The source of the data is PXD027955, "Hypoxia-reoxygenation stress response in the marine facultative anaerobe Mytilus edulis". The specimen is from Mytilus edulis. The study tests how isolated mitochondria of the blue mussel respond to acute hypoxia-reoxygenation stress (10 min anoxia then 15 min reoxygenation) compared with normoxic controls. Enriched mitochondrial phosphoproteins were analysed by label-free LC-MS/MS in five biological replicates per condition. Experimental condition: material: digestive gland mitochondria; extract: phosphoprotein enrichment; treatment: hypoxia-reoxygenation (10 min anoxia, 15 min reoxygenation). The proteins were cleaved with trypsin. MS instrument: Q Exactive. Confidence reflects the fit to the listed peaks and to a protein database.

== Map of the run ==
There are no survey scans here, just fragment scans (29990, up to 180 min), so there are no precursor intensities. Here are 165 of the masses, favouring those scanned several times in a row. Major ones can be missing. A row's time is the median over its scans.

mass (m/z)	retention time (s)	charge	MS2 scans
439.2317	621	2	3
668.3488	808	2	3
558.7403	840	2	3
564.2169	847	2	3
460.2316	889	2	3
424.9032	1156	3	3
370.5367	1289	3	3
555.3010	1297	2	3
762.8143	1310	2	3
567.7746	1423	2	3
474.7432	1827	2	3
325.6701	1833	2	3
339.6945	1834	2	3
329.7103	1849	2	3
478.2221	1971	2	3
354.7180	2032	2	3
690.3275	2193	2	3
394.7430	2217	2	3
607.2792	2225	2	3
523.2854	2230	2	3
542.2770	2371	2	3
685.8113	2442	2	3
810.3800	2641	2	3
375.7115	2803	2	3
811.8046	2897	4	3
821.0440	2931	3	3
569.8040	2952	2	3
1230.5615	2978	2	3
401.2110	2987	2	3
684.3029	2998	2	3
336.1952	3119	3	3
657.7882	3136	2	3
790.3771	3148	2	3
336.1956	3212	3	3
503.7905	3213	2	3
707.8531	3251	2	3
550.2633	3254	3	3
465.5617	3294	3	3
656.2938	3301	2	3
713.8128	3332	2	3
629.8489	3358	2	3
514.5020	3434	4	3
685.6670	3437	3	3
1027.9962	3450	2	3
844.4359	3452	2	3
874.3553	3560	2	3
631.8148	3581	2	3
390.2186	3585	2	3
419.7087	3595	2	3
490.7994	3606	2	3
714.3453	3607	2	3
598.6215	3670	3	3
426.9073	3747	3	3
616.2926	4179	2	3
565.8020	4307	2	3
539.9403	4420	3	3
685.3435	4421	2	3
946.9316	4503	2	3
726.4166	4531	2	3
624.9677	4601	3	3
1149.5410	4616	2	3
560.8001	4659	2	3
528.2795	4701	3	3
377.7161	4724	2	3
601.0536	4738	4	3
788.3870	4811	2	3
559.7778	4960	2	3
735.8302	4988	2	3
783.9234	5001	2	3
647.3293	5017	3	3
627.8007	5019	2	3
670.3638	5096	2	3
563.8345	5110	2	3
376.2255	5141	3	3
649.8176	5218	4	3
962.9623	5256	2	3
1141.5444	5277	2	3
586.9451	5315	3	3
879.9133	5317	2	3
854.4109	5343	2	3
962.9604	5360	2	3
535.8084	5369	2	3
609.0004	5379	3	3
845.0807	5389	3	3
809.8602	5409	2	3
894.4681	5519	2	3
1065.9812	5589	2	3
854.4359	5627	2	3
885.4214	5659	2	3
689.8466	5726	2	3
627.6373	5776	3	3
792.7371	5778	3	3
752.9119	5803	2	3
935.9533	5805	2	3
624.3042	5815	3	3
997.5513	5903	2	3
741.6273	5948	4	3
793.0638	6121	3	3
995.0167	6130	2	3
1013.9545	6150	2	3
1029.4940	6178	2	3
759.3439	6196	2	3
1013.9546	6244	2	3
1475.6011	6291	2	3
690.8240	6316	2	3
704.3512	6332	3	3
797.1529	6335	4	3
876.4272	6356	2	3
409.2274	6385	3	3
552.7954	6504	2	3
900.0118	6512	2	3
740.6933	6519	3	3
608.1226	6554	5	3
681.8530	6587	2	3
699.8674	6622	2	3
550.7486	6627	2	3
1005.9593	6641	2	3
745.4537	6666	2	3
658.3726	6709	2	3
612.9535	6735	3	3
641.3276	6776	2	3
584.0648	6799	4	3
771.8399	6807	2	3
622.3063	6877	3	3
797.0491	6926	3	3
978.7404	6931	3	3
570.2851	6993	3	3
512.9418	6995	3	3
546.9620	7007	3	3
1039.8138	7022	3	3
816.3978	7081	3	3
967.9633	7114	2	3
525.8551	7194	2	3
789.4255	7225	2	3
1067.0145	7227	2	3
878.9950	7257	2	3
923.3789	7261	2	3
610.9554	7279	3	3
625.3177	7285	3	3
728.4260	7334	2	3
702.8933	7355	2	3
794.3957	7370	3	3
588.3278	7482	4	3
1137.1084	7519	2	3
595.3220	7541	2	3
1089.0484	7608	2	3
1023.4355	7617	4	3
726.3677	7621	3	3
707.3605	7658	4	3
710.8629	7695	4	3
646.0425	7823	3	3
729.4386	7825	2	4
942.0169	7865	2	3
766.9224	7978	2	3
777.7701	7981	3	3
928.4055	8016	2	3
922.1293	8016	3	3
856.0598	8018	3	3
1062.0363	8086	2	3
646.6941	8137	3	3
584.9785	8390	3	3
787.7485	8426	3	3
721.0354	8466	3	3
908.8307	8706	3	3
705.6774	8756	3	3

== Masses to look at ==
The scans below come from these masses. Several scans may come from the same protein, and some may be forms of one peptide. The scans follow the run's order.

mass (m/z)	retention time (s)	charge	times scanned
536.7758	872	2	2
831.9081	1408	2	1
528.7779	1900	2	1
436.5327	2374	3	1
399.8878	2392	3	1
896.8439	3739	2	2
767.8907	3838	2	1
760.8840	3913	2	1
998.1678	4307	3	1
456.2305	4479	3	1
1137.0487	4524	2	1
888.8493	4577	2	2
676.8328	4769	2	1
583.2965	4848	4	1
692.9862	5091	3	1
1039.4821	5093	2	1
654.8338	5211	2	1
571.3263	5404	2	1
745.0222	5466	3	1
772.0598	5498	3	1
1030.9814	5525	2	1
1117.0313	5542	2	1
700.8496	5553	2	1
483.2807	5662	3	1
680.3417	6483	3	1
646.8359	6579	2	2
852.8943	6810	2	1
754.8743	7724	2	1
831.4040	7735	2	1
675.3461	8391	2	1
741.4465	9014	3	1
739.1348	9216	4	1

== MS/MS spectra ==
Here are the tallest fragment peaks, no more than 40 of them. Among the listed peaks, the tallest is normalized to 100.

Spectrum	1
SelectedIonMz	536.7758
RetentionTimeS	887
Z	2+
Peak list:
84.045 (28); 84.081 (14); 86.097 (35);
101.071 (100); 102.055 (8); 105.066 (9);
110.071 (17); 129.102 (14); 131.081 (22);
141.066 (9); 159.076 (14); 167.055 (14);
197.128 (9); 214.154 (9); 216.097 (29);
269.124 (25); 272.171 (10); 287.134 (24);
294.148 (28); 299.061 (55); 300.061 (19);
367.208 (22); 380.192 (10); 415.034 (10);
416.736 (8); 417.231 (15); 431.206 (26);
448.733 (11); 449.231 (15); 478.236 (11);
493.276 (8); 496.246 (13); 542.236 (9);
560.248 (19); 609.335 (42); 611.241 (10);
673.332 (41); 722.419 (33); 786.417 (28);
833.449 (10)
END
Peaks accounted for: 84.045 [immonium E-H2O], 84.081 [immonium K-NH3], 86.097 [immonium L/I], 101.071 [immonium Q], 102.055 [immonium E], 110.071 [immonium H], 129.102 [y1-H2O], 131.081 [a2], 141.066 [b2-H2O], 159.076 [b2], 269.124 [b3-H2O], 287.134 [b3], 294.148 [y2], 367.208 [y3-CH4SO], 380.192 [internal LEH], 431.206 [y3], 448.733 [y7-H2O++], 449.231 [y7-NH3++], 493.276 [internal ILEH], 542.236 [y4-H2O], 560.248 [y4], 609.335 [y5-CH4SO], 673.332 [y5], 722.419 [y6-CH4SO], 786.417 [y6]
Putative IDs:
1. ASQILEHM[Oxidation]K (99%)

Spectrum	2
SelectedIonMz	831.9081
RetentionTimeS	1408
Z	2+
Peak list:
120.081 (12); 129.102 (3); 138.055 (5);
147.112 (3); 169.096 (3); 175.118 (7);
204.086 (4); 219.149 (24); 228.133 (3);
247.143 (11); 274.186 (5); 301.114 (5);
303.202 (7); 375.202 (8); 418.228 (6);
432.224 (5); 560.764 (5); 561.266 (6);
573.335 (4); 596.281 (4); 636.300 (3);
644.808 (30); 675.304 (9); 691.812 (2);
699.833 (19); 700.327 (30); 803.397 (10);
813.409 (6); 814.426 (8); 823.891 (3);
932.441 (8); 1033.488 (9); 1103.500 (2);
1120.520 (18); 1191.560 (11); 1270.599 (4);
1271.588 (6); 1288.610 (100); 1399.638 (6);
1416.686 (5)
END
Peaks accounted for: 120.081 [immonium F], 169.096 [internal PA], 175.118 [y1], 219.149 [a2], 228.133 [internal VQ], 247.143 [b2], 375.202 [b3], 560.764 [y9++], 561.266 [y4], 596.281 [y10++], 636.300 [y11-NH3++], 644.808 [y11++], 675.304 [y5], 699.833 [y12-H2O++], 700.327 [y12-NH3++], 803.397 [y6], 932.441 [y7], 1033.488 [y8], 1103.500 [y9-NH3], 1120.520 [y9], 1191.560 [y10], 1270.599 [y11-H2O], 1271.588 [y11-NH3], 1288.610 [y11], 1399.638 [y12-NH3]
Putative IDs:
1. FVQPASTEKNEQER (99%)

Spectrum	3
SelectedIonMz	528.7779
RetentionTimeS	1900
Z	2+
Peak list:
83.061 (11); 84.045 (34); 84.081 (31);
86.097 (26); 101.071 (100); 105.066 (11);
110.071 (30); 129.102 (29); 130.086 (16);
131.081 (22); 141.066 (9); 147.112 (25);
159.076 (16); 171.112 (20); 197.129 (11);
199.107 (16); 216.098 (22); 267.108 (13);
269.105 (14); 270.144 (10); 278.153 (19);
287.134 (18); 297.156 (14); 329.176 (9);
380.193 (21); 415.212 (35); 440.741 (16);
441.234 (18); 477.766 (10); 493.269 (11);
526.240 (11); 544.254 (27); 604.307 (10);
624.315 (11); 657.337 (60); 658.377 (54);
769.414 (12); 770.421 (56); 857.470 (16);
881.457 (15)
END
Compared with scan 1, this peptide measures about 16.00 Da lighter. Recurring here: scan 1's b2 and b3. Moved by the same mass: scan 1's y2 to 278.153, y3 to 415.212, y4 to 544.254, y5 to 657.337, y6 to 770.421.
Peaks accounted for: 84.045 [immonium E-H2O], 84.081 [immonium K-NH3], 86.097 [immonium L/I], 101.071 [immonium Q], 110.071 [immonium H], 129.102 [y1-H2O], 130.086 [y1-NH3], 131.081 [a2], 141.066 [b2-H2O], 147.112 [y1], 159.076 [b2], 216.098 [internal SQ], 267.108 [internal EH], 269.105 [internal HM], 278.153 [y2], 287.134 [b3], 329.176 [y5++], 380.193 [internal LEH], 415.212 [y3], 440.741 [y7-H2O++], 441.234 [y7-NH3++], 526.240 [y4-H2O], 544.254 [y4], 657.337 [y5], 770.421 [y6], 881.457 [y7-NH3]
Putative IDs:
1. ASQILEHMK (99%)

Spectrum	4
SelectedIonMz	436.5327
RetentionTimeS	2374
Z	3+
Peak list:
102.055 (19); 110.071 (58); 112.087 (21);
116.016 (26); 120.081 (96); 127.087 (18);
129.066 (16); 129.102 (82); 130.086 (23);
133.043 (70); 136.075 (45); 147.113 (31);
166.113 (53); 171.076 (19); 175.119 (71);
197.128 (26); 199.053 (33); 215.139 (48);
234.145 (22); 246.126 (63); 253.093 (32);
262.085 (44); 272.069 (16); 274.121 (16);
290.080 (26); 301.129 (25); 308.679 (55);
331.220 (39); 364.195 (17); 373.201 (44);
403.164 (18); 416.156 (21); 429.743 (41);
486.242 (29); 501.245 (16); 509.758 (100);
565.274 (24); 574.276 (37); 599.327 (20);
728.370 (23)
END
Peaks accounted for: 102.055 [immonium E], 112.087 [immonium R-NH3], 133.043 [a1], 166.113 [y2++], 175.119 [y1], 246.126 [internal C[Carbamidomethyl]I-CO], 262.085 [a2], 272.069 [b2-H2O], 274.121 [internal C[Carbamidomethyl]I], 290.080 [b2], 308.679 [y5++], 331.220 [y2], 364.195 [y6-H2O++], 373.201 [y6++], 403.164 [internal EC[Carbamidomethyl]I], 429.743 [y7++], 486.242 [y4-NH3], 501.245 [y8-NH3++], 509.758 [y8++], 565.274 [y9-H2O++], 574.276 [y9++], 599.327 [y5-NH3], 728.370 [y6-NH3]
Putative IDs:
1. C[Carbamidomethyl]EC[Carbamidomethyl]IELGDRR (99%)

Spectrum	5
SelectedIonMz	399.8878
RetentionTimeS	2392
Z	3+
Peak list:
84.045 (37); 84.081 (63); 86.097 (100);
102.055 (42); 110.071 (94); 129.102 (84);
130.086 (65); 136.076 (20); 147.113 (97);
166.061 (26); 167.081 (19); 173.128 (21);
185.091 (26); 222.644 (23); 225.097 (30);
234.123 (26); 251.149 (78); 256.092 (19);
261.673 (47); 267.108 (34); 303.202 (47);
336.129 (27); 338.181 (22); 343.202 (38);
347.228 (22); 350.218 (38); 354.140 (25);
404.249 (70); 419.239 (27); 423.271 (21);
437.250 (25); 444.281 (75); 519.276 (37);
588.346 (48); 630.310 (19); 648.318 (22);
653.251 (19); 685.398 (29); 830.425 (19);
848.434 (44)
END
Peaks accounted for: 84.045 [immonium E-H2O], 84.081 [immonium K-NH3], 86.097 [immonium L/I], 102.055 [immonium E], 110.071 [immonium H], 129.102 [y1-H2O], 130.086 [y1-NH3], 147.113 [y1], 225.097 [internal HS], 251.149 [internal LH], 303.202 [y3], 338.181 [internal LHS], 350.218 [b3], 404.249 [y4], 419.239 [b4-H2O], 437.250 [b4], 519.276 [y5], 630.310 [y6-H2O], 648.318 [y6], 830.425 [y8-H2O], 848.434 [y8]
Putative IDs:
1. VLHSIEDTGVK (99%)

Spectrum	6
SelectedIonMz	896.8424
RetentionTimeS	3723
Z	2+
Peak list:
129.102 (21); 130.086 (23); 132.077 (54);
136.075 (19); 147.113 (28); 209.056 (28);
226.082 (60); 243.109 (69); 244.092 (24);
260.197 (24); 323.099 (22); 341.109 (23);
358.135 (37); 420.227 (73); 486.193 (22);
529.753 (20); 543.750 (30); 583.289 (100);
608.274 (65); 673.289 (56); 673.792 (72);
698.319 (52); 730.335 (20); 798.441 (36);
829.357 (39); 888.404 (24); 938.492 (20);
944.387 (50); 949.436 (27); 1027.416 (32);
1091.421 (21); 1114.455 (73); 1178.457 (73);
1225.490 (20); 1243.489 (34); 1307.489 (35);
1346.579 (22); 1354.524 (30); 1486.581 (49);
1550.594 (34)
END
Peaks accounted for: 129.102 [y1-H2O], 130.086 [y1-NH3], 136.075 [immonium Y], 147.113 [y1], 226.082 [b2-NH3], 243.109 [b2], 244.092 [internal QD], 260.197 [y2], 341.109 [b3-NH3], 358.135 [b3], 420.227 [y3], 486.193 [b4], 583.289 [y4], 698.319 [y5], 829.357 [y6], 944.387 [y7], 1027.416 [y8-CH4SO], 1091.421 [y8], 1114.455 [y9-CH4SO], 1178.457 [y9], 1243.489 [y10-CH4SO], 1307.489 [y10], 1486.581 [y12-CH4SO], 1550.594 [y12]
Putative IDs:
1. NQDQESM[Oxidation]DMDYC[Carbamidomethyl]IK (99%)

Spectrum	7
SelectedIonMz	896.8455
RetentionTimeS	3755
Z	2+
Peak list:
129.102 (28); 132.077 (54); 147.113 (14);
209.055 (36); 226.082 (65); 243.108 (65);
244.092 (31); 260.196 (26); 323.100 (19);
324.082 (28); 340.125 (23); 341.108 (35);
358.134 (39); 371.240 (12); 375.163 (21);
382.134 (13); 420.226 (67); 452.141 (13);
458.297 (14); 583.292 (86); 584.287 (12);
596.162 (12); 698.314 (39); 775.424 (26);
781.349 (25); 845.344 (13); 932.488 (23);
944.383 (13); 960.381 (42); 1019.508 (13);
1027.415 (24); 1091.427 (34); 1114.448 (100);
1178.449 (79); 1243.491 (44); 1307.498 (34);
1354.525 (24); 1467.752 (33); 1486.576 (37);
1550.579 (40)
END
The same precursor as scan 6. A modification may sit on another residue here, which would move the fragments between the two sites. The peaks in common include that scan's y2, y3, y4, y5, y8, y9, y10 and y12.
Peaks accounted for: 129.102 [y1-H2O], 147.113 [y1], 226.082 [b2-NH3], 243.108 [b2], 244.092 [internal QD], 260.196 [y2], 340.125 [b3-H2O], 341.108 [b3-NH3], 358.134 [b3], 420.226 [y3], 583.292 [y4], 698.314 [y5], 781.349 [y6-CH4SO], 845.344 [y6], 960.381 [y7], 1027.415 [y8-CH4SO], 1091.427 [y8], 1114.448 [y9-CH4SO], 1178.449 [y9], 1243.491 [y10-CH4SO], 1307.498 [y10], 1486.576 [y12-CH4SO], 1550.579 [y12]
Putative IDs:
1. NQDQESMDM[Oxidation]DYC[Carbamidomethyl]IK (90%)
2. NQDQESM[Oxidation]DMDYC[Carbamidomethyl]IK (10%)

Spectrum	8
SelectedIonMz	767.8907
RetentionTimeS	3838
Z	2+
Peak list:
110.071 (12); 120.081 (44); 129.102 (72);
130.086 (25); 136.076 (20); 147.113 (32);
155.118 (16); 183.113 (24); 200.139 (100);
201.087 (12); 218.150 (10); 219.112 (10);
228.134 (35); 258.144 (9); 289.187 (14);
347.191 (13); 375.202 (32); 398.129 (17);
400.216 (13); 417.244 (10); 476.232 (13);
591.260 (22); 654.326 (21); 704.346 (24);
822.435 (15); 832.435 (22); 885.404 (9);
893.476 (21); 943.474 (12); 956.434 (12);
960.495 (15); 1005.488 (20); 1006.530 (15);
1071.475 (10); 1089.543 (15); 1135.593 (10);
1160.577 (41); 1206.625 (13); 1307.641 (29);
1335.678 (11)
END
Peaks accounted for: 120.081 [immonium F], 129.102 [y1-H2O], 130.086 [y1-NH3], 147.113 [y1], 200.139 [a2], 201.087 [internal AE], 219.112 [internal FA], 228.134 [b2], 258.144 [y2-H2O], 347.191 [y3], 375.202 [b3], 476.232 [y4], 591.260 [y5], 654.326 [y11++], 704.346 [y6], 832.435 [y7], 943.474 [y8-NH3], 960.495 [y8], 1089.543 [y9], 1160.577 [y10], 1307.641 [y11]
Putative IDs:
1. NLFAEQKIDEAEK (99%)

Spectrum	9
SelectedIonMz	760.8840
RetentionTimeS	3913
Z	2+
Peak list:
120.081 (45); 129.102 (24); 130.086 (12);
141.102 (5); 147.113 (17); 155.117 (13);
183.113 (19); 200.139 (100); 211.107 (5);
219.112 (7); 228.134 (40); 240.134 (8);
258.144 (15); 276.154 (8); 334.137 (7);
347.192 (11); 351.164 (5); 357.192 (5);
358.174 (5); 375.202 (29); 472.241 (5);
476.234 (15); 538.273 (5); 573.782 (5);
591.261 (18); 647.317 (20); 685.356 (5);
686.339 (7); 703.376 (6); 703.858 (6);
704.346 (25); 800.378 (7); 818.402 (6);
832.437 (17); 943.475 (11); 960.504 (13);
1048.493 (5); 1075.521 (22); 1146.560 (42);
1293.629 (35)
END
Peaks accounted for: 120.081 [immonium F], 129.102 [y1-H2O], 130.086 [y1-NH3], 147.113 [y1], 200.139 [a2], 211.107 [b2-NH3], 219.112 [internal FA], 228.134 [b2], 258.144 [y2-H2O], 276.154 [y2], 334.137 [internal FAD], 347.192 [y3], 357.192 [b3-H2O], 358.174 [b3-NH3], 375.202 [b3], 472.241 [y8-NH3++], 476.234 [y4], 538.273 [y9++], 573.782 [y10++], 591.261 [y5], 647.317 [y11++], 686.339 [y6-H2O], 703.858 [y12++], 704.346 [y6], 832.437 [y7], 943.475 [y8-NH3], 960.504 [y8], 1075.521 [y9], 1146.560 [y10], 1293.629 [y11]
Putative IDs:
1. NLFADQKIDEAEK (99%)

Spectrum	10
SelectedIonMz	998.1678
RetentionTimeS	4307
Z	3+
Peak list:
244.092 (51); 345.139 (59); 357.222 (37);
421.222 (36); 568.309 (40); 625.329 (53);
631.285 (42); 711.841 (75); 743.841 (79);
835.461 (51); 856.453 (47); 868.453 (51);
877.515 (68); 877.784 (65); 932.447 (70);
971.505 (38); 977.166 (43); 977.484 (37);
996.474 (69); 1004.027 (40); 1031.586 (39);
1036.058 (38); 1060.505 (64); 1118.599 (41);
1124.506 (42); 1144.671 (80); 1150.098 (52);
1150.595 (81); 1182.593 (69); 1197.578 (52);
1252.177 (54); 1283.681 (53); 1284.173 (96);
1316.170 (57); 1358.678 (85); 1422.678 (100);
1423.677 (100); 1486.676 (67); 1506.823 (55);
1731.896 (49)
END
Peaks accounted for: no ion series assigned
Putative IDs: unidentified

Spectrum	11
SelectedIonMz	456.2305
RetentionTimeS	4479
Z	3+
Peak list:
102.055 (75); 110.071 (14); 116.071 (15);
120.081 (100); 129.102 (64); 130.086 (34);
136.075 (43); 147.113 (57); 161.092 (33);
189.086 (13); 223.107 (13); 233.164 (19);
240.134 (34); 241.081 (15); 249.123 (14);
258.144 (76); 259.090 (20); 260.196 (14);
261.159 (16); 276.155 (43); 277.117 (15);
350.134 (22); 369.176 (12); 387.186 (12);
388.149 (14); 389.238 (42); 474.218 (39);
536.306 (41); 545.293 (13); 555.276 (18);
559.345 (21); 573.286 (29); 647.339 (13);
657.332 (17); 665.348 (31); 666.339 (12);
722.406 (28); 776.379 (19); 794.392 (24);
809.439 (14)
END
Peaks accounted for: no ion series assigned
Putative IDs: none found

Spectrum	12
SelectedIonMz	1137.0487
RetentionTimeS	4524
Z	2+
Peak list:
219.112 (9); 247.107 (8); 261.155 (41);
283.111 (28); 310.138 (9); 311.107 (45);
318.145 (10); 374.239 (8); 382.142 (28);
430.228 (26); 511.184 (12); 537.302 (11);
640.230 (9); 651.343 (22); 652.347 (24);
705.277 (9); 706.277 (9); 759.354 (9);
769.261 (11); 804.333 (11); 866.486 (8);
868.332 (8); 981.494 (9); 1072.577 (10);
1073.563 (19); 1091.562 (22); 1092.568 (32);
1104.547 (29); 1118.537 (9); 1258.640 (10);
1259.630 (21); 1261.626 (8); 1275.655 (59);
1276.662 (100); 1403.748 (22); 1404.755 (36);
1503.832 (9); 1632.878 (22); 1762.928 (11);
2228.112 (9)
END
Peaks accounted for: 247.107 [b2-CH4SO], 261.155 [y2], 283.111 [a2], 311.107 [b2], 318.145 [b3-CH4SO], 374.239 [y3], 382.142 [b3], 511.184 [b4], 537.302 [y4], 640.230 [b5], 651.343 [y5], 652.347 [y5 isotope], 804.333 [b7-CH4SO], 868.332 [b7], 1073.563 [y9-H2O], 1091.562 [y9], 1092.568 [y9 isotope], 1275.655 [y11], 1276.662 [y11 isotope], 1403.748 [y12], 1404.755 [y12 isotope]
Putative IDs:
1. M[Oxidation]YAEEEVKPSPETINYLNK via the M+2 peak (99%)

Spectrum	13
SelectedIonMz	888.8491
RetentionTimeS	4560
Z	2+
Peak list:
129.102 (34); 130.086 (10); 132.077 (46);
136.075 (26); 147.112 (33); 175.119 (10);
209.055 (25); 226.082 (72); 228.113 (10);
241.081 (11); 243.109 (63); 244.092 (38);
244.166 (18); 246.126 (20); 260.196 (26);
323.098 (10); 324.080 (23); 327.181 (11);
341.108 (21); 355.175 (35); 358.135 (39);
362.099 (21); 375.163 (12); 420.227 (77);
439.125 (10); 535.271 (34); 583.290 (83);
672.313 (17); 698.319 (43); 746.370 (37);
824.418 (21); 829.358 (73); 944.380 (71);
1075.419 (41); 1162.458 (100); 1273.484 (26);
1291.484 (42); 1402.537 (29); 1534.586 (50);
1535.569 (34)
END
Compared with scan 6, the neutral mass is about 15.99 Da lighter. Recurring here: that scan's b3, y1, y2, y3, y4, y5, y6 and y7. Shifted by that mass: scan 6's y8 to 1075.419, y9 to 1162.458, y10 to 1291.484, y12 to 1534.586.
Peaks accounted for: 129.102 [y1-H2O], 130.086 [y1-NH3], 136.075 [immonium Y], 147.112 [y1], 226.082 [b2-NH3], 243.109 [b2], 244.092 [internal QD], 260.196 [y2], 341.108 [b3-NH3], 358.135 [b3], 362.099 [internal DMD], 420.227 [y3], 439.125 [internal DYC[Carbamidomethyl]], 583.290 [y4], 698.319 [y5], 829.358 [y6], 944.380 [y7], 1075.419 [y8], 1162.458 [y9], 1273.484 [y10-H2O], 1291.484 [y10], 1402.537 [y11-NH3], 1534.586 [y12]
Putative IDs:
1. NQDQESMDMDYC[Carbamidomethyl]IK (99%)

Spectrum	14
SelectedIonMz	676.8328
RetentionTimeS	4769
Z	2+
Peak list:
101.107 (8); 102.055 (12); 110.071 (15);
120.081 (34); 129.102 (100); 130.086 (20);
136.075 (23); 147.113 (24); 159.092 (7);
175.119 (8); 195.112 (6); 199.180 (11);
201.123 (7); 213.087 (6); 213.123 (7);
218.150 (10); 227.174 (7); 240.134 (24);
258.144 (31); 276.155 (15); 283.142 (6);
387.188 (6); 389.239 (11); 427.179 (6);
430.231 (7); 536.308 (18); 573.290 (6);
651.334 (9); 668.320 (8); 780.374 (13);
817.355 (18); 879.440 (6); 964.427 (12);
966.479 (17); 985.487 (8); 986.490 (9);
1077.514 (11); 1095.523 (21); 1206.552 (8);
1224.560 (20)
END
Peaks accounted for: 101.107 [a1], 102.055 [immonium E], 120.081 [immonium F], 129.102 [y1-H2O], 130.086 [y1-NH3], 147.113 [y1], 240.134 [b2-H2O], 258.144 [b2], 276.155 [y2], 387.188 [b3], 389.239 [y3], 536.308 [y4], 573.290 [b5], 651.334 [y5], 668.320 [precursor-NH3++], 780.374 [y6], 817.355 [b7], 879.440 [y7], 964.427 [b8], 966.479 [y8], 1077.514 [b9], 1095.523 [y9], 1206.552 [b10], 1224.560 [y10]
Putative IDs:
1. KEESVEDFLEK (99%)

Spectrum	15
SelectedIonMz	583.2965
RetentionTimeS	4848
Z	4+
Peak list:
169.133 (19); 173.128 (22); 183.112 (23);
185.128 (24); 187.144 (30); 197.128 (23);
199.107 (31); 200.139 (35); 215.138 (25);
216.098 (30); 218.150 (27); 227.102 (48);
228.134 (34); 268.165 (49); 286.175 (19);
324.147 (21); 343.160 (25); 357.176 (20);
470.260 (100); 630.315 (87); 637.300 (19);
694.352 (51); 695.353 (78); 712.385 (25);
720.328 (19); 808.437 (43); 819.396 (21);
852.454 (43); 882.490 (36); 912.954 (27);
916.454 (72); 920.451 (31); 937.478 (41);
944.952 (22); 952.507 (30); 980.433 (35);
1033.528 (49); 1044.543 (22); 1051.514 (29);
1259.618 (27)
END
Peaks accounted for: 187.144 [a2], 197.128 [b2-H2O], 215.138 [b2], 630.315 [y15+++], 637.300 [y5], 912.954 [y15-CH4SO++], 916.454 [y8-CH4SO], 944.952 [y15++], 952.507 [b16-H2O++]
Putative IDs:
1. LTNLDLTQHWKPVM[Oxidation]EVM[Oxidation]SR (60%)

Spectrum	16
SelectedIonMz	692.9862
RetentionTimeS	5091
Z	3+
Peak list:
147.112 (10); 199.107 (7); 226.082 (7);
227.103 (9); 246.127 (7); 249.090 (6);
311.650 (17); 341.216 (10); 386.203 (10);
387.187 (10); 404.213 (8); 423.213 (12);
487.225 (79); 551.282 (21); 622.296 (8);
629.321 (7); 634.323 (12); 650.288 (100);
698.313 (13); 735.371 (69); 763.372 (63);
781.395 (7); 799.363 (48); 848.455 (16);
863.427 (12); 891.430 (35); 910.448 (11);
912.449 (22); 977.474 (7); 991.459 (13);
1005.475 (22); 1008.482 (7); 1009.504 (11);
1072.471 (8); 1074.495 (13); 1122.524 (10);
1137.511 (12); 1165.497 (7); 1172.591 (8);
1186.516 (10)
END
Peaks accounted for: 147.112 [y1], 249.090 [internal TM[Oxidation]], 386.203 [y3-H2O], 387.187 [y3-NH3], 404.213 [y3], 487.225 [b4], 551.282 [y4], 622.296 [a5], 650.288 [b5], 698.313 [y5], 763.372 [b6], 799.363 [y6], 848.455 [y7-CH4SO], 891.430 [b7], 912.449 [y7], 977.474 [a8], 1005.475 [b8], 1008.482 [y8-CH4SO], 1072.471 [y8], 1122.524 [y9-CH4SO], 1137.511 [a9], 1165.497 [b9], 1186.516 [y9]
Putative IDs:
1. SRQDYIQNC[Carbamidomethyl]ITM[Oxidation]FQEK (99%)

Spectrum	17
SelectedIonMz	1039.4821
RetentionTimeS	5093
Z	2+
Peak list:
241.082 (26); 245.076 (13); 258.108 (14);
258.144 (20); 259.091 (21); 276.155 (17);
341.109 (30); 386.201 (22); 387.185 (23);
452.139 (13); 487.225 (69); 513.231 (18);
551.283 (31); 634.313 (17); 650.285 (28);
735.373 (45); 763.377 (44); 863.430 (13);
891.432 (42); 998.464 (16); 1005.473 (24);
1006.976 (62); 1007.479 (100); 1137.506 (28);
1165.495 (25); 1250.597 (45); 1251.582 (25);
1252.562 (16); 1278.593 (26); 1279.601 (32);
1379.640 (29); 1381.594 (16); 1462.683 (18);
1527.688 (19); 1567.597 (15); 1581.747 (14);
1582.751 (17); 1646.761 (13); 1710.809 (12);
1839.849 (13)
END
Peaks accounted for: 258.144 [y2-H2O], 276.155 [y2], 386.201 [y3-H2O], 387.185 [y3-NH3], 487.225 [b4], 551.283 [y4], 650.285 [b5], 763.377 [b6], 891.432 [b7], 1005.473 [b8], 1006.976 [precursor-CH4SO++], 1007.479 [precursor-CH4SO++ isotope], 1137.506 [a9], 1165.495 [b9], 1250.597 [a10], 1278.593 [b10], 1279.601 [b10 isotope], 1379.640 [b11], 1462.683 [b12-CH4SO]
Putative IDs:
1. SRQDYIQNC[Carbamidomethyl]ITM[Oxidation]FQEK via the M+1 peak (99%)

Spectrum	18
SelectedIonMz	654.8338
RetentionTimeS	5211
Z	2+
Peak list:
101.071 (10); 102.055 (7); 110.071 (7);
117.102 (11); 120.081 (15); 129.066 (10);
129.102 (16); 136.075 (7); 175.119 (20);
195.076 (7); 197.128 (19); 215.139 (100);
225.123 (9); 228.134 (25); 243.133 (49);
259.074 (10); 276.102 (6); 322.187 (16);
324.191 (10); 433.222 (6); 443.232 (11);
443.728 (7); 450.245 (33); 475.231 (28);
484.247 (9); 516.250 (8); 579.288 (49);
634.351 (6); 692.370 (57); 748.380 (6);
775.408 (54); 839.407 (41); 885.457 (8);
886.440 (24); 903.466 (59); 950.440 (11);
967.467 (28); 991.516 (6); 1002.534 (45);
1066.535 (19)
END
Peaks accounted for: 101.071 [immonium Q], 102.055 [a1], 120.081 [immonium F], 175.119 [y1], 215.139 [a2], 225.123 [b2-H2O], 228.134 [internal VQ], 243.133 [b2], 276.102 [internal QM[Oxidation]], 322.187 [y2], 324.191 [b3-H2O], 433.222 [y3-NH3], 450.245 [y3], 475.231 [y7-H2O++], 579.288 [y4], 692.370 [y5], 775.408 [y6-CH4SO], 839.407 [y6], 903.466 [y7-CH4SO], 950.440 [y7-NH3], 967.467 [y7], 1002.534 [y8-CH4SO], 1066.535 [y8]
Putative IDs:
1. EIVQM[Oxidation]IEQFR (99%)

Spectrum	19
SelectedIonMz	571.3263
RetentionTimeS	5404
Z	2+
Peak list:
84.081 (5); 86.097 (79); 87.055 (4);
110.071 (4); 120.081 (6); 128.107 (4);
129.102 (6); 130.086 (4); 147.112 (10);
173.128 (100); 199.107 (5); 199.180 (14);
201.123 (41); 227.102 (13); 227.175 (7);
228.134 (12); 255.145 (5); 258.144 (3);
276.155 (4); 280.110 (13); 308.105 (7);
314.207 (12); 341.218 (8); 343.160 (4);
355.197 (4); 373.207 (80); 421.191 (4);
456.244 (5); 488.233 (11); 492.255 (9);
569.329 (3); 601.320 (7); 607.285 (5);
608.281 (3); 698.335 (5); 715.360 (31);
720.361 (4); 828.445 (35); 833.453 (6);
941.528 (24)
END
Peaks accounted for: 84.081 [immonium K-NH3], 86.097 [immonium L/I], 87.055 [immonium N], 129.102 [y1-H2O], 130.086 [y1-NH3], 147.112 [y1], 173.128 [a2], 199.107 [internal PE-CO], 199.180 [internal II-CO], 201.123 [b2], 227.102 [internal PE], 227.175 [internal II], 228.134 [internal LN], 258.144 [y2-H2O], 276.155 [y2], 314.207 [b3], 341.218 [internal ILN], 343.160 [internal NLD], 355.197 [y3-H2O], 373.207 [y3], 456.244 [internal LNLD], 488.233 [y4], 601.320 [y5], 698.335 [y6-NH3], 715.360 [y6], 828.445 [y7], 941.528 [y8]
Putative IDs:
1. SIILNLDPEK (99%)

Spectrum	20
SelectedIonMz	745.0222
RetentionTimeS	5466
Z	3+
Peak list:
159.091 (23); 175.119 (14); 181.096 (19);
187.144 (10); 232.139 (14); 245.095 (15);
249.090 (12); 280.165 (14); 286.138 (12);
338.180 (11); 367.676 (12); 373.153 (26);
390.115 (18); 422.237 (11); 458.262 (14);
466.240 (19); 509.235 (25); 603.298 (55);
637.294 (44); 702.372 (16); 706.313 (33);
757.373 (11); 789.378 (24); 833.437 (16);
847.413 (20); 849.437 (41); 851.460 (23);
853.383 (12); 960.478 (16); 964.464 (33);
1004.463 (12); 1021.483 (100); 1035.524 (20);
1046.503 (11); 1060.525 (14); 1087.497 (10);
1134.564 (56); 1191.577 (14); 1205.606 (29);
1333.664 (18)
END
Peaks accounted for: 175.119 [y1], 245.095 [internal PM[Oxidation]], 286.138 [internal LGD], 338.180 [y2], 373.153 [internal QPM[Oxidation]], 466.240 [y3], 509.235 [b5-H2O], 603.298 [y4], 637.294 [b6-H2O], 702.372 [y5], 789.378 [y13++], 849.437 [y6], 964.464 [y7], 1004.463 [y8-NH3], 1021.483 [y8], 1134.564 [y9], 1205.606 [y10], 1333.664 [y11]
Putative IDs:
1. QPVSDQPM[Oxidation]QALGDFVHQYR via the M+1 peak (98%)

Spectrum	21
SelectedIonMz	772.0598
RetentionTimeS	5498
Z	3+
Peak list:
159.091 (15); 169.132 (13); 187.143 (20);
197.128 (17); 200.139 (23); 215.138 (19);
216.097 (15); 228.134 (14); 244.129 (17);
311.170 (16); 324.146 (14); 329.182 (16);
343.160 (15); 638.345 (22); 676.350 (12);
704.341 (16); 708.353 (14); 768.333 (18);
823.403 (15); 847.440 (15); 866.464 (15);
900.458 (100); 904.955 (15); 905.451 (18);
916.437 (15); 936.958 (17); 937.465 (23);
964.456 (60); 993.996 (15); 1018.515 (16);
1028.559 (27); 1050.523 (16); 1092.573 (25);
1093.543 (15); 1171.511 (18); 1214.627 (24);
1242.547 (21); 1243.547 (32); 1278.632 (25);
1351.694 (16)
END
Peaks accounted for: 159.091 [immonium W], 187.143 [a2], 197.128 [b2-H2O], 215.138 [b2], 311.170 [b3-H2O], 329.182 [b3], 343.160 [internal NLD], 676.350 [y11-CH4SO++], 704.341 [y6-CH4SO], 708.353 [y11++], 768.333 [y6], 847.440 [b14++], 900.458 [y8-CH4SO], 904.955 [y15-CH4SO++], 905.451 [y15-CH4SO++ isotope], 936.958 [y15++], 937.465 [y15++ isotope], 964.456 [y8], 1028.559 [y9-CH4SO], 1050.523 [y17++], 1214.627 [y10-CH4SO], 1278.632 [y10], 1351.694 [y11-CH4SO]
Putative IDs:
1. LTNLDLTQHWKPVM[Oxidation]EVMSR (65%)
2. LTNLDLTQHWKPVMEVM[Oxidation]SR (30%)

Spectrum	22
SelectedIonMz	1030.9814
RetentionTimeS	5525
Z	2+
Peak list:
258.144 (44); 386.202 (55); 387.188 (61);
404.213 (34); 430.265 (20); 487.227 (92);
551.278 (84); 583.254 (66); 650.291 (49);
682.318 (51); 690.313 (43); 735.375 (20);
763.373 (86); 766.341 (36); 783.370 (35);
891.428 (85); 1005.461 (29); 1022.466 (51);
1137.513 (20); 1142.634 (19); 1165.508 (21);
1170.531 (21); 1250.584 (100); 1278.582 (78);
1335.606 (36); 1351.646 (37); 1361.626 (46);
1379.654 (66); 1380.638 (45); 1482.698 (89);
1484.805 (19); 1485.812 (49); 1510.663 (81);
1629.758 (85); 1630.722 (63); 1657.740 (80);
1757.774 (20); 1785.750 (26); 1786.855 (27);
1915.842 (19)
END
Against scan 16, the neutral mass is about 15.99 Da lighter. The peaks in common include scan 16's b4, b5, b6, b7, b8, b9, y3 and y4. Moved by the same mass: that scan's y5 to 682.318, y6 to 783.370, y9 to 1170.531.
Peaks accounted for: 258.144 [y2-H2O], 386.202 [y3-H2O], 387.188 [y3-NH3], 404.213 [y3], 487.227 [b4], 551.278 [y4], 583.254 [b9++], 650.291 [b5], 682.318 [y5], 690.313 [b11++], 735.375 [a6], 763.373 [b6], 766.341 [y6-NH3], 783.370 [y6], 891.428 [b7], 1005.461 [b8], 1022.466 [precursor-NH3++], 1137.513 [a9], 1165.508 [b9], 1170.531 [y9], 1250.584 [a10], 1278.582 [b10], 1351.646 [a11], 1361.626 [b11-H2O], 1379.654 [b11], 1510.663 [b12], 1657.740 [b13]
Putative IDs:
1. SRQDYIQNC[Carbamidomethyl]ITMFQEK (99%)

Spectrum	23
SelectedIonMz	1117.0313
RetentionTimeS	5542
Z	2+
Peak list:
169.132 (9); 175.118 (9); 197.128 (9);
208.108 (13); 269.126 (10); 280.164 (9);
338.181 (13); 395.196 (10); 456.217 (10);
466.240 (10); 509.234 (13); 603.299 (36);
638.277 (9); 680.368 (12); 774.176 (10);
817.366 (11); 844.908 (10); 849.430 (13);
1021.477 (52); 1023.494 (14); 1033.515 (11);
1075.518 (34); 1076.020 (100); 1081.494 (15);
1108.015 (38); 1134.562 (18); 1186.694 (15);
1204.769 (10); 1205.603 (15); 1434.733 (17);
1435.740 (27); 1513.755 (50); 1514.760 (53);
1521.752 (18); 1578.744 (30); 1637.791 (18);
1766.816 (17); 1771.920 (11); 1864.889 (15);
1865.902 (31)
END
Peaks accounted for: 175.118 [y1], 208.108 [b2-H2O], 338.181 [y2], 395.196 [b4-NH3], 466.240 [y3], 509.234 [b5-H2O], 603.299 [y4], 638.277 [b6-NH3], 849.430 [y6], 1021.477 [y8], 1108.015 [precursor-NH3++], 1134.562 [y9], 1205.603 [y10], 1513.755 [y13-CH4SO], 1514.760 [y13-CH4SO isotope], 1766.816 [b16]
Putative IDs:
1. QPVSDQPM[Oxidation]QALGDFVHQYR via the M+1 peak (85%)

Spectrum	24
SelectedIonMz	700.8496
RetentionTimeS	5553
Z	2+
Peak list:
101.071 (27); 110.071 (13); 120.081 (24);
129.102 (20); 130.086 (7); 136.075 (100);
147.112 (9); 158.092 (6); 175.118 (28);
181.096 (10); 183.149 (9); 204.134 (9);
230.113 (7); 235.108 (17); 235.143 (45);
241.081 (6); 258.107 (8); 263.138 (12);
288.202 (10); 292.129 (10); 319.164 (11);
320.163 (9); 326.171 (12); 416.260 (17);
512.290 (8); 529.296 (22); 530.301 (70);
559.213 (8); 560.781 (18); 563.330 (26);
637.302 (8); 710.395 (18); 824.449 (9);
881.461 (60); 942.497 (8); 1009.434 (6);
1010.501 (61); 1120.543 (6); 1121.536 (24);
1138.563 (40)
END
Peaks accounted for: 101.071 [immonium Q], 120.081 [immonium F], 136.075 [immonium Y], 158.092 [y1-NH3], 175.118 [y1], 230.113 [internal QE-CO], 235.143 [a2], 258.107 [internal QE], 263.138 [b2], 288.202 [y2], 292.129 [internal YQ], 416.260 [y3], 560.781 [y9-H2O++], 563.330 [y4], 710.395 [y5], 824.449 [y6], 881.461 [y7], 1010.501 [y8], 1120.543 [y9-H2O], 1121.536 [y9-NH3], 1138.563 [y9]
Putative IDs:
1. VYQEGNFFQLR (99%)

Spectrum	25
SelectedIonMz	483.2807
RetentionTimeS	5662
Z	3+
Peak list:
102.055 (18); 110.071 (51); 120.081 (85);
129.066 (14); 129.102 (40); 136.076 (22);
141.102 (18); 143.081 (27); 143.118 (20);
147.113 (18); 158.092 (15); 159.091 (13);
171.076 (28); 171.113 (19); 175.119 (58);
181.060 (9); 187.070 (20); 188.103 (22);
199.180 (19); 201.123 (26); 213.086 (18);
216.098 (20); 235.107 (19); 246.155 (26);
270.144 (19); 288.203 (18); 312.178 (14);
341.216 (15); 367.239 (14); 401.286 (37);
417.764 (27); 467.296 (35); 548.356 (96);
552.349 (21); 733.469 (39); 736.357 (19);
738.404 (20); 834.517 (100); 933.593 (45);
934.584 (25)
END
Peaks accounted for: 102.055 [immonium E], 120.081 [immonium F], 143.118 [internal GL-CO], 158.092 [y1-NH3], 171.113 [internal GL], 175.119 [y1], 187.070 [internal EG], 188.103 [a2], 201.123 [internal VT], 216.098 [b2], 288.203 [y2], 367.239 [y5++], 401.286 [y3], 417.764 [y6++], 467.296 [y7++], 548.356 [y4], 552.349 [y9++], 733.469 [y5], 834.517 [y6], 933.593 [y7]
Putative IDs:
1. NTEGLVTK[Carbamidomethyl]FLLR (90%)

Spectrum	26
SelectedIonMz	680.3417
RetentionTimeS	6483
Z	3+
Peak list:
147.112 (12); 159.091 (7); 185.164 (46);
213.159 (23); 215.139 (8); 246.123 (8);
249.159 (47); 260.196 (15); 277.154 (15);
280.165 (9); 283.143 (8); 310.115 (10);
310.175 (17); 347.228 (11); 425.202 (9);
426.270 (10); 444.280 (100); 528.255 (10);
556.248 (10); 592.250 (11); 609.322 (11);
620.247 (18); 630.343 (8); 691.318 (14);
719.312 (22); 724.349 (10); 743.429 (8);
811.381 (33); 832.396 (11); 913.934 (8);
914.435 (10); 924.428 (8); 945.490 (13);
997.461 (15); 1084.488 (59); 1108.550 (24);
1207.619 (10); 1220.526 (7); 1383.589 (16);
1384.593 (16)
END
Peaks accounted for: 147.112 [y1], 185.164 [a2], 213.159 [b2], 249.159 [internal LY-CO], 260.196 [y2], 277.154 [internal LY], 310.115 [internal GDH], 347.228 [y3], 426.270 [y4-H2O], 444.280 [y4], 630.343 [y6], 743.429 [y7], 832.396 [b7], 913.934 [y16++], 914.435 [y16++ isotope], 945.490 [y9], 1108.550 [y10], 1207.619 [y11]
Putative IDs:
1. VLYFGDHVYSDLADPSLK (99%)

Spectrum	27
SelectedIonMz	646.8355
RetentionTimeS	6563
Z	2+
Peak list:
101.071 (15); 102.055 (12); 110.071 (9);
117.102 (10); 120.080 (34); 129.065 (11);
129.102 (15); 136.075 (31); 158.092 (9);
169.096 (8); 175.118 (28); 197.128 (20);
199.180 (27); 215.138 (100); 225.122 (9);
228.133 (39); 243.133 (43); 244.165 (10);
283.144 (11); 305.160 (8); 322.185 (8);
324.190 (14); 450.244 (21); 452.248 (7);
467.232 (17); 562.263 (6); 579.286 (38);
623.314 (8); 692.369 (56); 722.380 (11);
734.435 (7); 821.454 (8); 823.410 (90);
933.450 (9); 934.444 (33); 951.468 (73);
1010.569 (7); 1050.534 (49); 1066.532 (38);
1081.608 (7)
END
Against scan 18, this peptide measures about 16.00 Da lighter. Shared peaks include that scan's b2, y1, y2, y3, y4 and y5. Moved by the same mass: that scan's y6 to 823.410, y7 to 951.468, y8 to 1050.534.
Peaks accounted for: 101.071 [immonium Q], 102.055 [a1], 120.080 [immonium F], 158.092 [y1-NH3], 175.118 [y1], 215.138 [a2], 225.122 [b2-H2O], 228.133 [internal VQ], 243.133 [b2], 305.160 [y2-NH3], 322.185 [y2], 324.190 [b3-H2O], 450.244 [y3], 452.248 [b4-H2O], 467.232 [y7-H2O++], 562.263 [y4-NH3], 579.286 [y4], 692.369 [y5], 823.410 [y6], 933.450 [y7-H2O], 934.444 [y7-NH3], 951.468 [y7], 1050.534 [y8]
Putative IDs:
1. EIVQMIEQFR (99%)

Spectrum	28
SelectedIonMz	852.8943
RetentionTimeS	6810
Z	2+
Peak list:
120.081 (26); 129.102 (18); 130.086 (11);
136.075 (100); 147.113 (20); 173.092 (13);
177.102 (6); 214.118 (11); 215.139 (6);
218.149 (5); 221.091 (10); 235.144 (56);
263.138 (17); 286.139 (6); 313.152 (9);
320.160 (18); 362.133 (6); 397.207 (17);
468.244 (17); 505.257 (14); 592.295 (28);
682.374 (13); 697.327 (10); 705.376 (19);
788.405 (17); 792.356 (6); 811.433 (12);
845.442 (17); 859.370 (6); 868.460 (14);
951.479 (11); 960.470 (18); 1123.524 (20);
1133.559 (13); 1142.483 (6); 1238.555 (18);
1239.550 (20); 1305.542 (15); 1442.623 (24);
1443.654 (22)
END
Peaks accounted for: 120.081 [immonium F], 129.102 [y1-H2O], 130.086 [y1-NH3], 136.075 [immonium Y], 147.113 [y1], 215.139 [internal TL], 221.091 [internal YG], 235.144 [a2], 263.138 [b2], 320.160 [b3], 397.207 [y3], 468.244 [y4], 682.374 [y6], 845.442 [y7], 960.470 [y8], 1123.524 [y9], 1238.555 [y10], 1239.550 [y10 isotope]
Putative IDs:
1. VYGFDYDYTLASYK (99%)

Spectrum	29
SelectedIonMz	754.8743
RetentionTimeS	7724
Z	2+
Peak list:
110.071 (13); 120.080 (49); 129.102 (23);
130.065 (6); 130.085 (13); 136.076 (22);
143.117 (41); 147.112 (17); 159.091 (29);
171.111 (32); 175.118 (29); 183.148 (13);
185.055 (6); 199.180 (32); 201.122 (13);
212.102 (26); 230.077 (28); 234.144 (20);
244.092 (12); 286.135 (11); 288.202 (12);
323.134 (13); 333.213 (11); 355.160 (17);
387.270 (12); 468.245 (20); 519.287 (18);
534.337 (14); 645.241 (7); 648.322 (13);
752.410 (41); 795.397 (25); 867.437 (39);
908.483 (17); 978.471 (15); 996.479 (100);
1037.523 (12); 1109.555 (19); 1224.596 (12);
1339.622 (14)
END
Peaks accounted for: no ion series assigned
Putative IDs: unassigned

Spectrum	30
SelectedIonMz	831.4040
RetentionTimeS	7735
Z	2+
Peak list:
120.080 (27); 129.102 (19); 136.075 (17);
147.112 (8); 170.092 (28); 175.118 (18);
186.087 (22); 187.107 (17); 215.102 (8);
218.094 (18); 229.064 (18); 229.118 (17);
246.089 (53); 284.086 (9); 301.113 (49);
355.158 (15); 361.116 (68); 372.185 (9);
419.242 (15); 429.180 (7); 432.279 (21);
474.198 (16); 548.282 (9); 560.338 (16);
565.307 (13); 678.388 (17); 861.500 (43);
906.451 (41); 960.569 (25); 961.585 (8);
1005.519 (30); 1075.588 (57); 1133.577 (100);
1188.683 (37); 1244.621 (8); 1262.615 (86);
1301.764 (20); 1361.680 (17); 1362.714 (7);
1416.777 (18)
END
Peaks accounted for: 175.118 [y1], 186.087 [b2], 284.086 [b3-NH3], 301.113 [b3], 419.242 [y3], 548.282 [y4], 906.451 [y7], 1005.519 [y8], 1133.577 [y10], 1262.615 [y11], 1361.680 [y12]
Putative IDs:
1. ANDVEGAVNMLELMR (99%)
Likely also present: NMDLLDVSTIQSVVK [z=2] - 147.112 [y1], 246.089 [b2], 361.116 [b3], 432.279 [y4], 474.198 [b4], 560.338 [y5], 861.500 [y8], 960.569 [y9], 1075.588 [y10], 1188.683 [y11], 1301.764 [y12]

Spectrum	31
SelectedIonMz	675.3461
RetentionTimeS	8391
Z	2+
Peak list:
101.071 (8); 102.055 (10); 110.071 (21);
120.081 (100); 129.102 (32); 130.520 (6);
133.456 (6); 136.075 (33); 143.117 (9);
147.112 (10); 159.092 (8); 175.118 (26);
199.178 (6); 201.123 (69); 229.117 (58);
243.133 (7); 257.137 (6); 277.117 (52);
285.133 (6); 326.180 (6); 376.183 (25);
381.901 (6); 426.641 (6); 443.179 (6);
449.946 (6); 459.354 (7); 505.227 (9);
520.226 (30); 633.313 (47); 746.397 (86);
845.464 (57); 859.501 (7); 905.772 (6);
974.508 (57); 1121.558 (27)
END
Peaks accounted for: 102.055 [immonium E], 120.081 [immonium F], 175.118 [y1], 201.123 [a2], 229.117 [b2], 277.117 [internal FE], 376.183 [b3], 505.227 [b4], 520.226 [y4], 633.313 [y5], 746.397 [y6], 845.464 [y7], 974.508 [y8], 1121.558 [y9]
Putative IDs:
1. DLFEVIIC[Carbamidomethyl]NAR (99%)

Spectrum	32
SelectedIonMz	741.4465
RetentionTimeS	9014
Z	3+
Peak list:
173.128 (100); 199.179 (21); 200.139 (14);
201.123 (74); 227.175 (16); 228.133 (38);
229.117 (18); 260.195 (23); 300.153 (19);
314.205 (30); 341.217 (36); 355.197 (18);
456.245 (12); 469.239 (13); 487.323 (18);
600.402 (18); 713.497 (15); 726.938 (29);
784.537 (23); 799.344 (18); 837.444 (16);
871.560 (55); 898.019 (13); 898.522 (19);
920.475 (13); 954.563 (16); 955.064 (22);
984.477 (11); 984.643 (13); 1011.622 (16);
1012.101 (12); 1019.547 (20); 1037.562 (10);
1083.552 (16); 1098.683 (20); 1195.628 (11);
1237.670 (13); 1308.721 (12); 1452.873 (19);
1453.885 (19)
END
Peaks accounted for: 173.128 [a2], 199.179 [internal II-CO], 200.139 [internal LN-CO], 201.123 [b2], 227.175 [internal II], 228.133 [internal LN], 229.117 [internal LD], 260.195 [y2], 314.205 [b3], 341.217 [internal ILN], 355.197 [internal PEK], 456.245 [internal LNLD], 469.239 [internal PEKN], 487.323 [y4], 600.402 [y5], 713.497 [y6], 726.938 [y13++], 784.537 [y7], 871.560 [y8], 898.019 [y16++], 898.522 [y16++ isotope], 954.563 [y17++], 955.064 [y17++ isotope], 984.643 [y9], 1098.683 [y10], 1237.670 [b11], 1452.873 [y13], 1453.885 [y13 isotope]
Putative IDs:
1. SIILNLDPEKNISALLNILK via the M+1 peak (99%)

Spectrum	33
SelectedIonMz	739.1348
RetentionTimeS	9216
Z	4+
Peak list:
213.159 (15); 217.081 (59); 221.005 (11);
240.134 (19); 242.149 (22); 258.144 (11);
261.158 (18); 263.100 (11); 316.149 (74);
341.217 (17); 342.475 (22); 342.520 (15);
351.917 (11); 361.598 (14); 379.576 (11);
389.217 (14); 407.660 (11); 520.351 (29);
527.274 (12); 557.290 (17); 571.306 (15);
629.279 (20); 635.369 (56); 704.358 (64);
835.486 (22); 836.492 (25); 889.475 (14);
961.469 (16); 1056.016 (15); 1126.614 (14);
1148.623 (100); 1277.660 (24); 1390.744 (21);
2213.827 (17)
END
Peaks accounted for: 213.159 [internal VL], 217.081 [b2], 240.134 [internal EK-H2O], 242.149 [internal LQ], 258.144 [internal EK], 261.158 [internal FL], 263.100 [internal DF], 316.149 [b3], 341.217 [internal VLQ], 389.217 [internal LQF], 520.351 [y4], 557.290 [b5], 629.279 [internal PSESID], 635.369 [y5], 704.358 [b6], 835.486 [y7], 1148.623 [y10], 1277.660 [y11], 1390.744 [y12]
Putative IDs:
1. TDVLQFLAESMAEKLEPSESIDFLLK (90%)

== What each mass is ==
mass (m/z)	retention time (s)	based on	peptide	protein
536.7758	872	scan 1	ASQILEHM[Oxidation]K	LRPPRC (A0A8S3TNW7)
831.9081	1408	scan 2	FVQPASTEKNEQER	LRPPRC (A0A8S3TNW7)
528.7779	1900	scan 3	ASQILEHMK	LRPPRC (A0A8S3TNW7)
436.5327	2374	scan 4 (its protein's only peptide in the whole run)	C[Carbamidomethyl]EC[Carbamidomethyl]IELGDRR	Transmembrane protein 50B,Transmembrane protein 50A (A0A8S3RCF2) (rests on one peptide)
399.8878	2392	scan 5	VLHSIEDTGVK	LRPPRC (A0A8S3TNW7)
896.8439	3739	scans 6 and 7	NQDQESM[Oxidation]DMDYC[Carbamidomethyl]IK	LRPPRC (A0A8S3TNW7)
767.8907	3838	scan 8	NLFAEQKIDEAEK	a variant or close relative of LRPPRC (A0A8S3TNW7)
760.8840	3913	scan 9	NLFADQKIDEAEK	LRPPRC (A0A8S3TNW7)
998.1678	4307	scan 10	unknown	-
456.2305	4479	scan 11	unknown	-
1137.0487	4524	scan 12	M[Oxidation]YAEEEVKPSPETINYLNK via the M+2 peak	LRPPRC (A0A8S3TNW7)
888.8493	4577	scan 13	NQDQESMDMDYC[Carbamidomethyl]IK	LRPPRC (A0A8S3TNW7)
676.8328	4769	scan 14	KEESVEDFLEK	a variant or close relative of LRPPRC (A0A8S3TNW7)
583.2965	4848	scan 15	LTNLDLTQHWKPVM[Oxidation]EVM[Oxidation]SR (uncertain)	LRPPRC (A0A8S3TNW7), if the peptide is right
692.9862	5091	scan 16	SRQDYIQNC[Carbamidomethyl]ITM[Oxidation]FQEK	LRPPRC (A0A8S3TNW7)
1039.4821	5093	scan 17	SRQDYIQNC[Carbamidomethyl]ITM[Oxidation]FQEK via the M+1 peak	LRPPRC (A0A8S3TNW7)
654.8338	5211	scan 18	EIVQM[Oxidation]IEQFR	LRPPRC (A0A8S3TNW7)
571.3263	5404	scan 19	SIILNLDPEK	LRPPRC (A0A8S3TNW7)
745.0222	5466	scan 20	QPVSDQPM[Oxidation]QALGDFVHQYR via the M+1 peak	LRPPRC (A0A8S3TNW7)
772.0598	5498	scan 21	LTNLDLTQHWKPVM[Oxidation]EVMSR (site uncertain)	LRPPRC (A0A8S3TNW7)
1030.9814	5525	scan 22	SRQDYIQNC[Carbamidomethyl]ITMFQEK	LRPPRC (A0A8S3TNW7)
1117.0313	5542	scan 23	QPVSDQPM[Oxidation]QALGDFVHQYR via the M+1 peak	LRPPRC (A0A8S3TNW7)
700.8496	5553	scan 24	VYQEGNFFQLR	5'-nucleotidase domain-containing protein 3,5'-nucleotidase domain-containing protein 2 (A0A8S3TFP5)
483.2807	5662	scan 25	NTEGLVTK[Carbamidomethyl]FLLR	LRPPRC (A0A8S3TNW7)
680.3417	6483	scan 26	VLYFGDHVYSDLADPSLK	5'-nucleotidase domain-containing protein 3,5'-nucleotidase domain-containing protein 2 (A0A8S3TFP5)
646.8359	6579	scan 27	EIVQMIEQFR	LRPPRC (A0A8S3TNW7)
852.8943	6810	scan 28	VYGFDYDYTLASYK	5'-nucleotidase domain-containing protein 3,5'-nucleotidase domain-containing protein 2 (A0A8S3TFP5)
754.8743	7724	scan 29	unknown	-
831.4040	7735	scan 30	ANDVEGAVNMLELMR	LRPPRC (A0A8S3TNW7)
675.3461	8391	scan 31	DLFEVIIC[Carbamidomethyl]NAR	5'-nucleotidase domain-containing protein 3,5'-nucleotidase domain-containing protein 2 (A0A8S3TFP5)
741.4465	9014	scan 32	SIILNLDPEKNISALLNILK via the M+1 peak	LRPPRC (A0A8S3TNW7)
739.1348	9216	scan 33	TDVLQFLAESMAEKLEPSESIDFLLK	LRPPRC (A0A8S3TNW7)

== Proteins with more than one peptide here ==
- Scans 1, 2, 3, 5, 6, 7, 8, 9, 12, 13, 14, 16, 17, 18, 19, 20, 21, 22, 23, 25, 27, 30, 32 and 33: 17 peptides of LRPPRC (MEDL_48051, A0A8S3TNW7) or of its close relatives. Scan 15 may belong here too.
- Scans 24, 26, 28 and 31: 4 peptides of 5'-nucleotidase domain-containing protein 3,5'-nucleotidase domain-containing protein 2 (MEDL_45069, A0A8S3TFP5). These scans cover residues 83-96, 301-311, 346-356 and 366-383 of its 515 residues.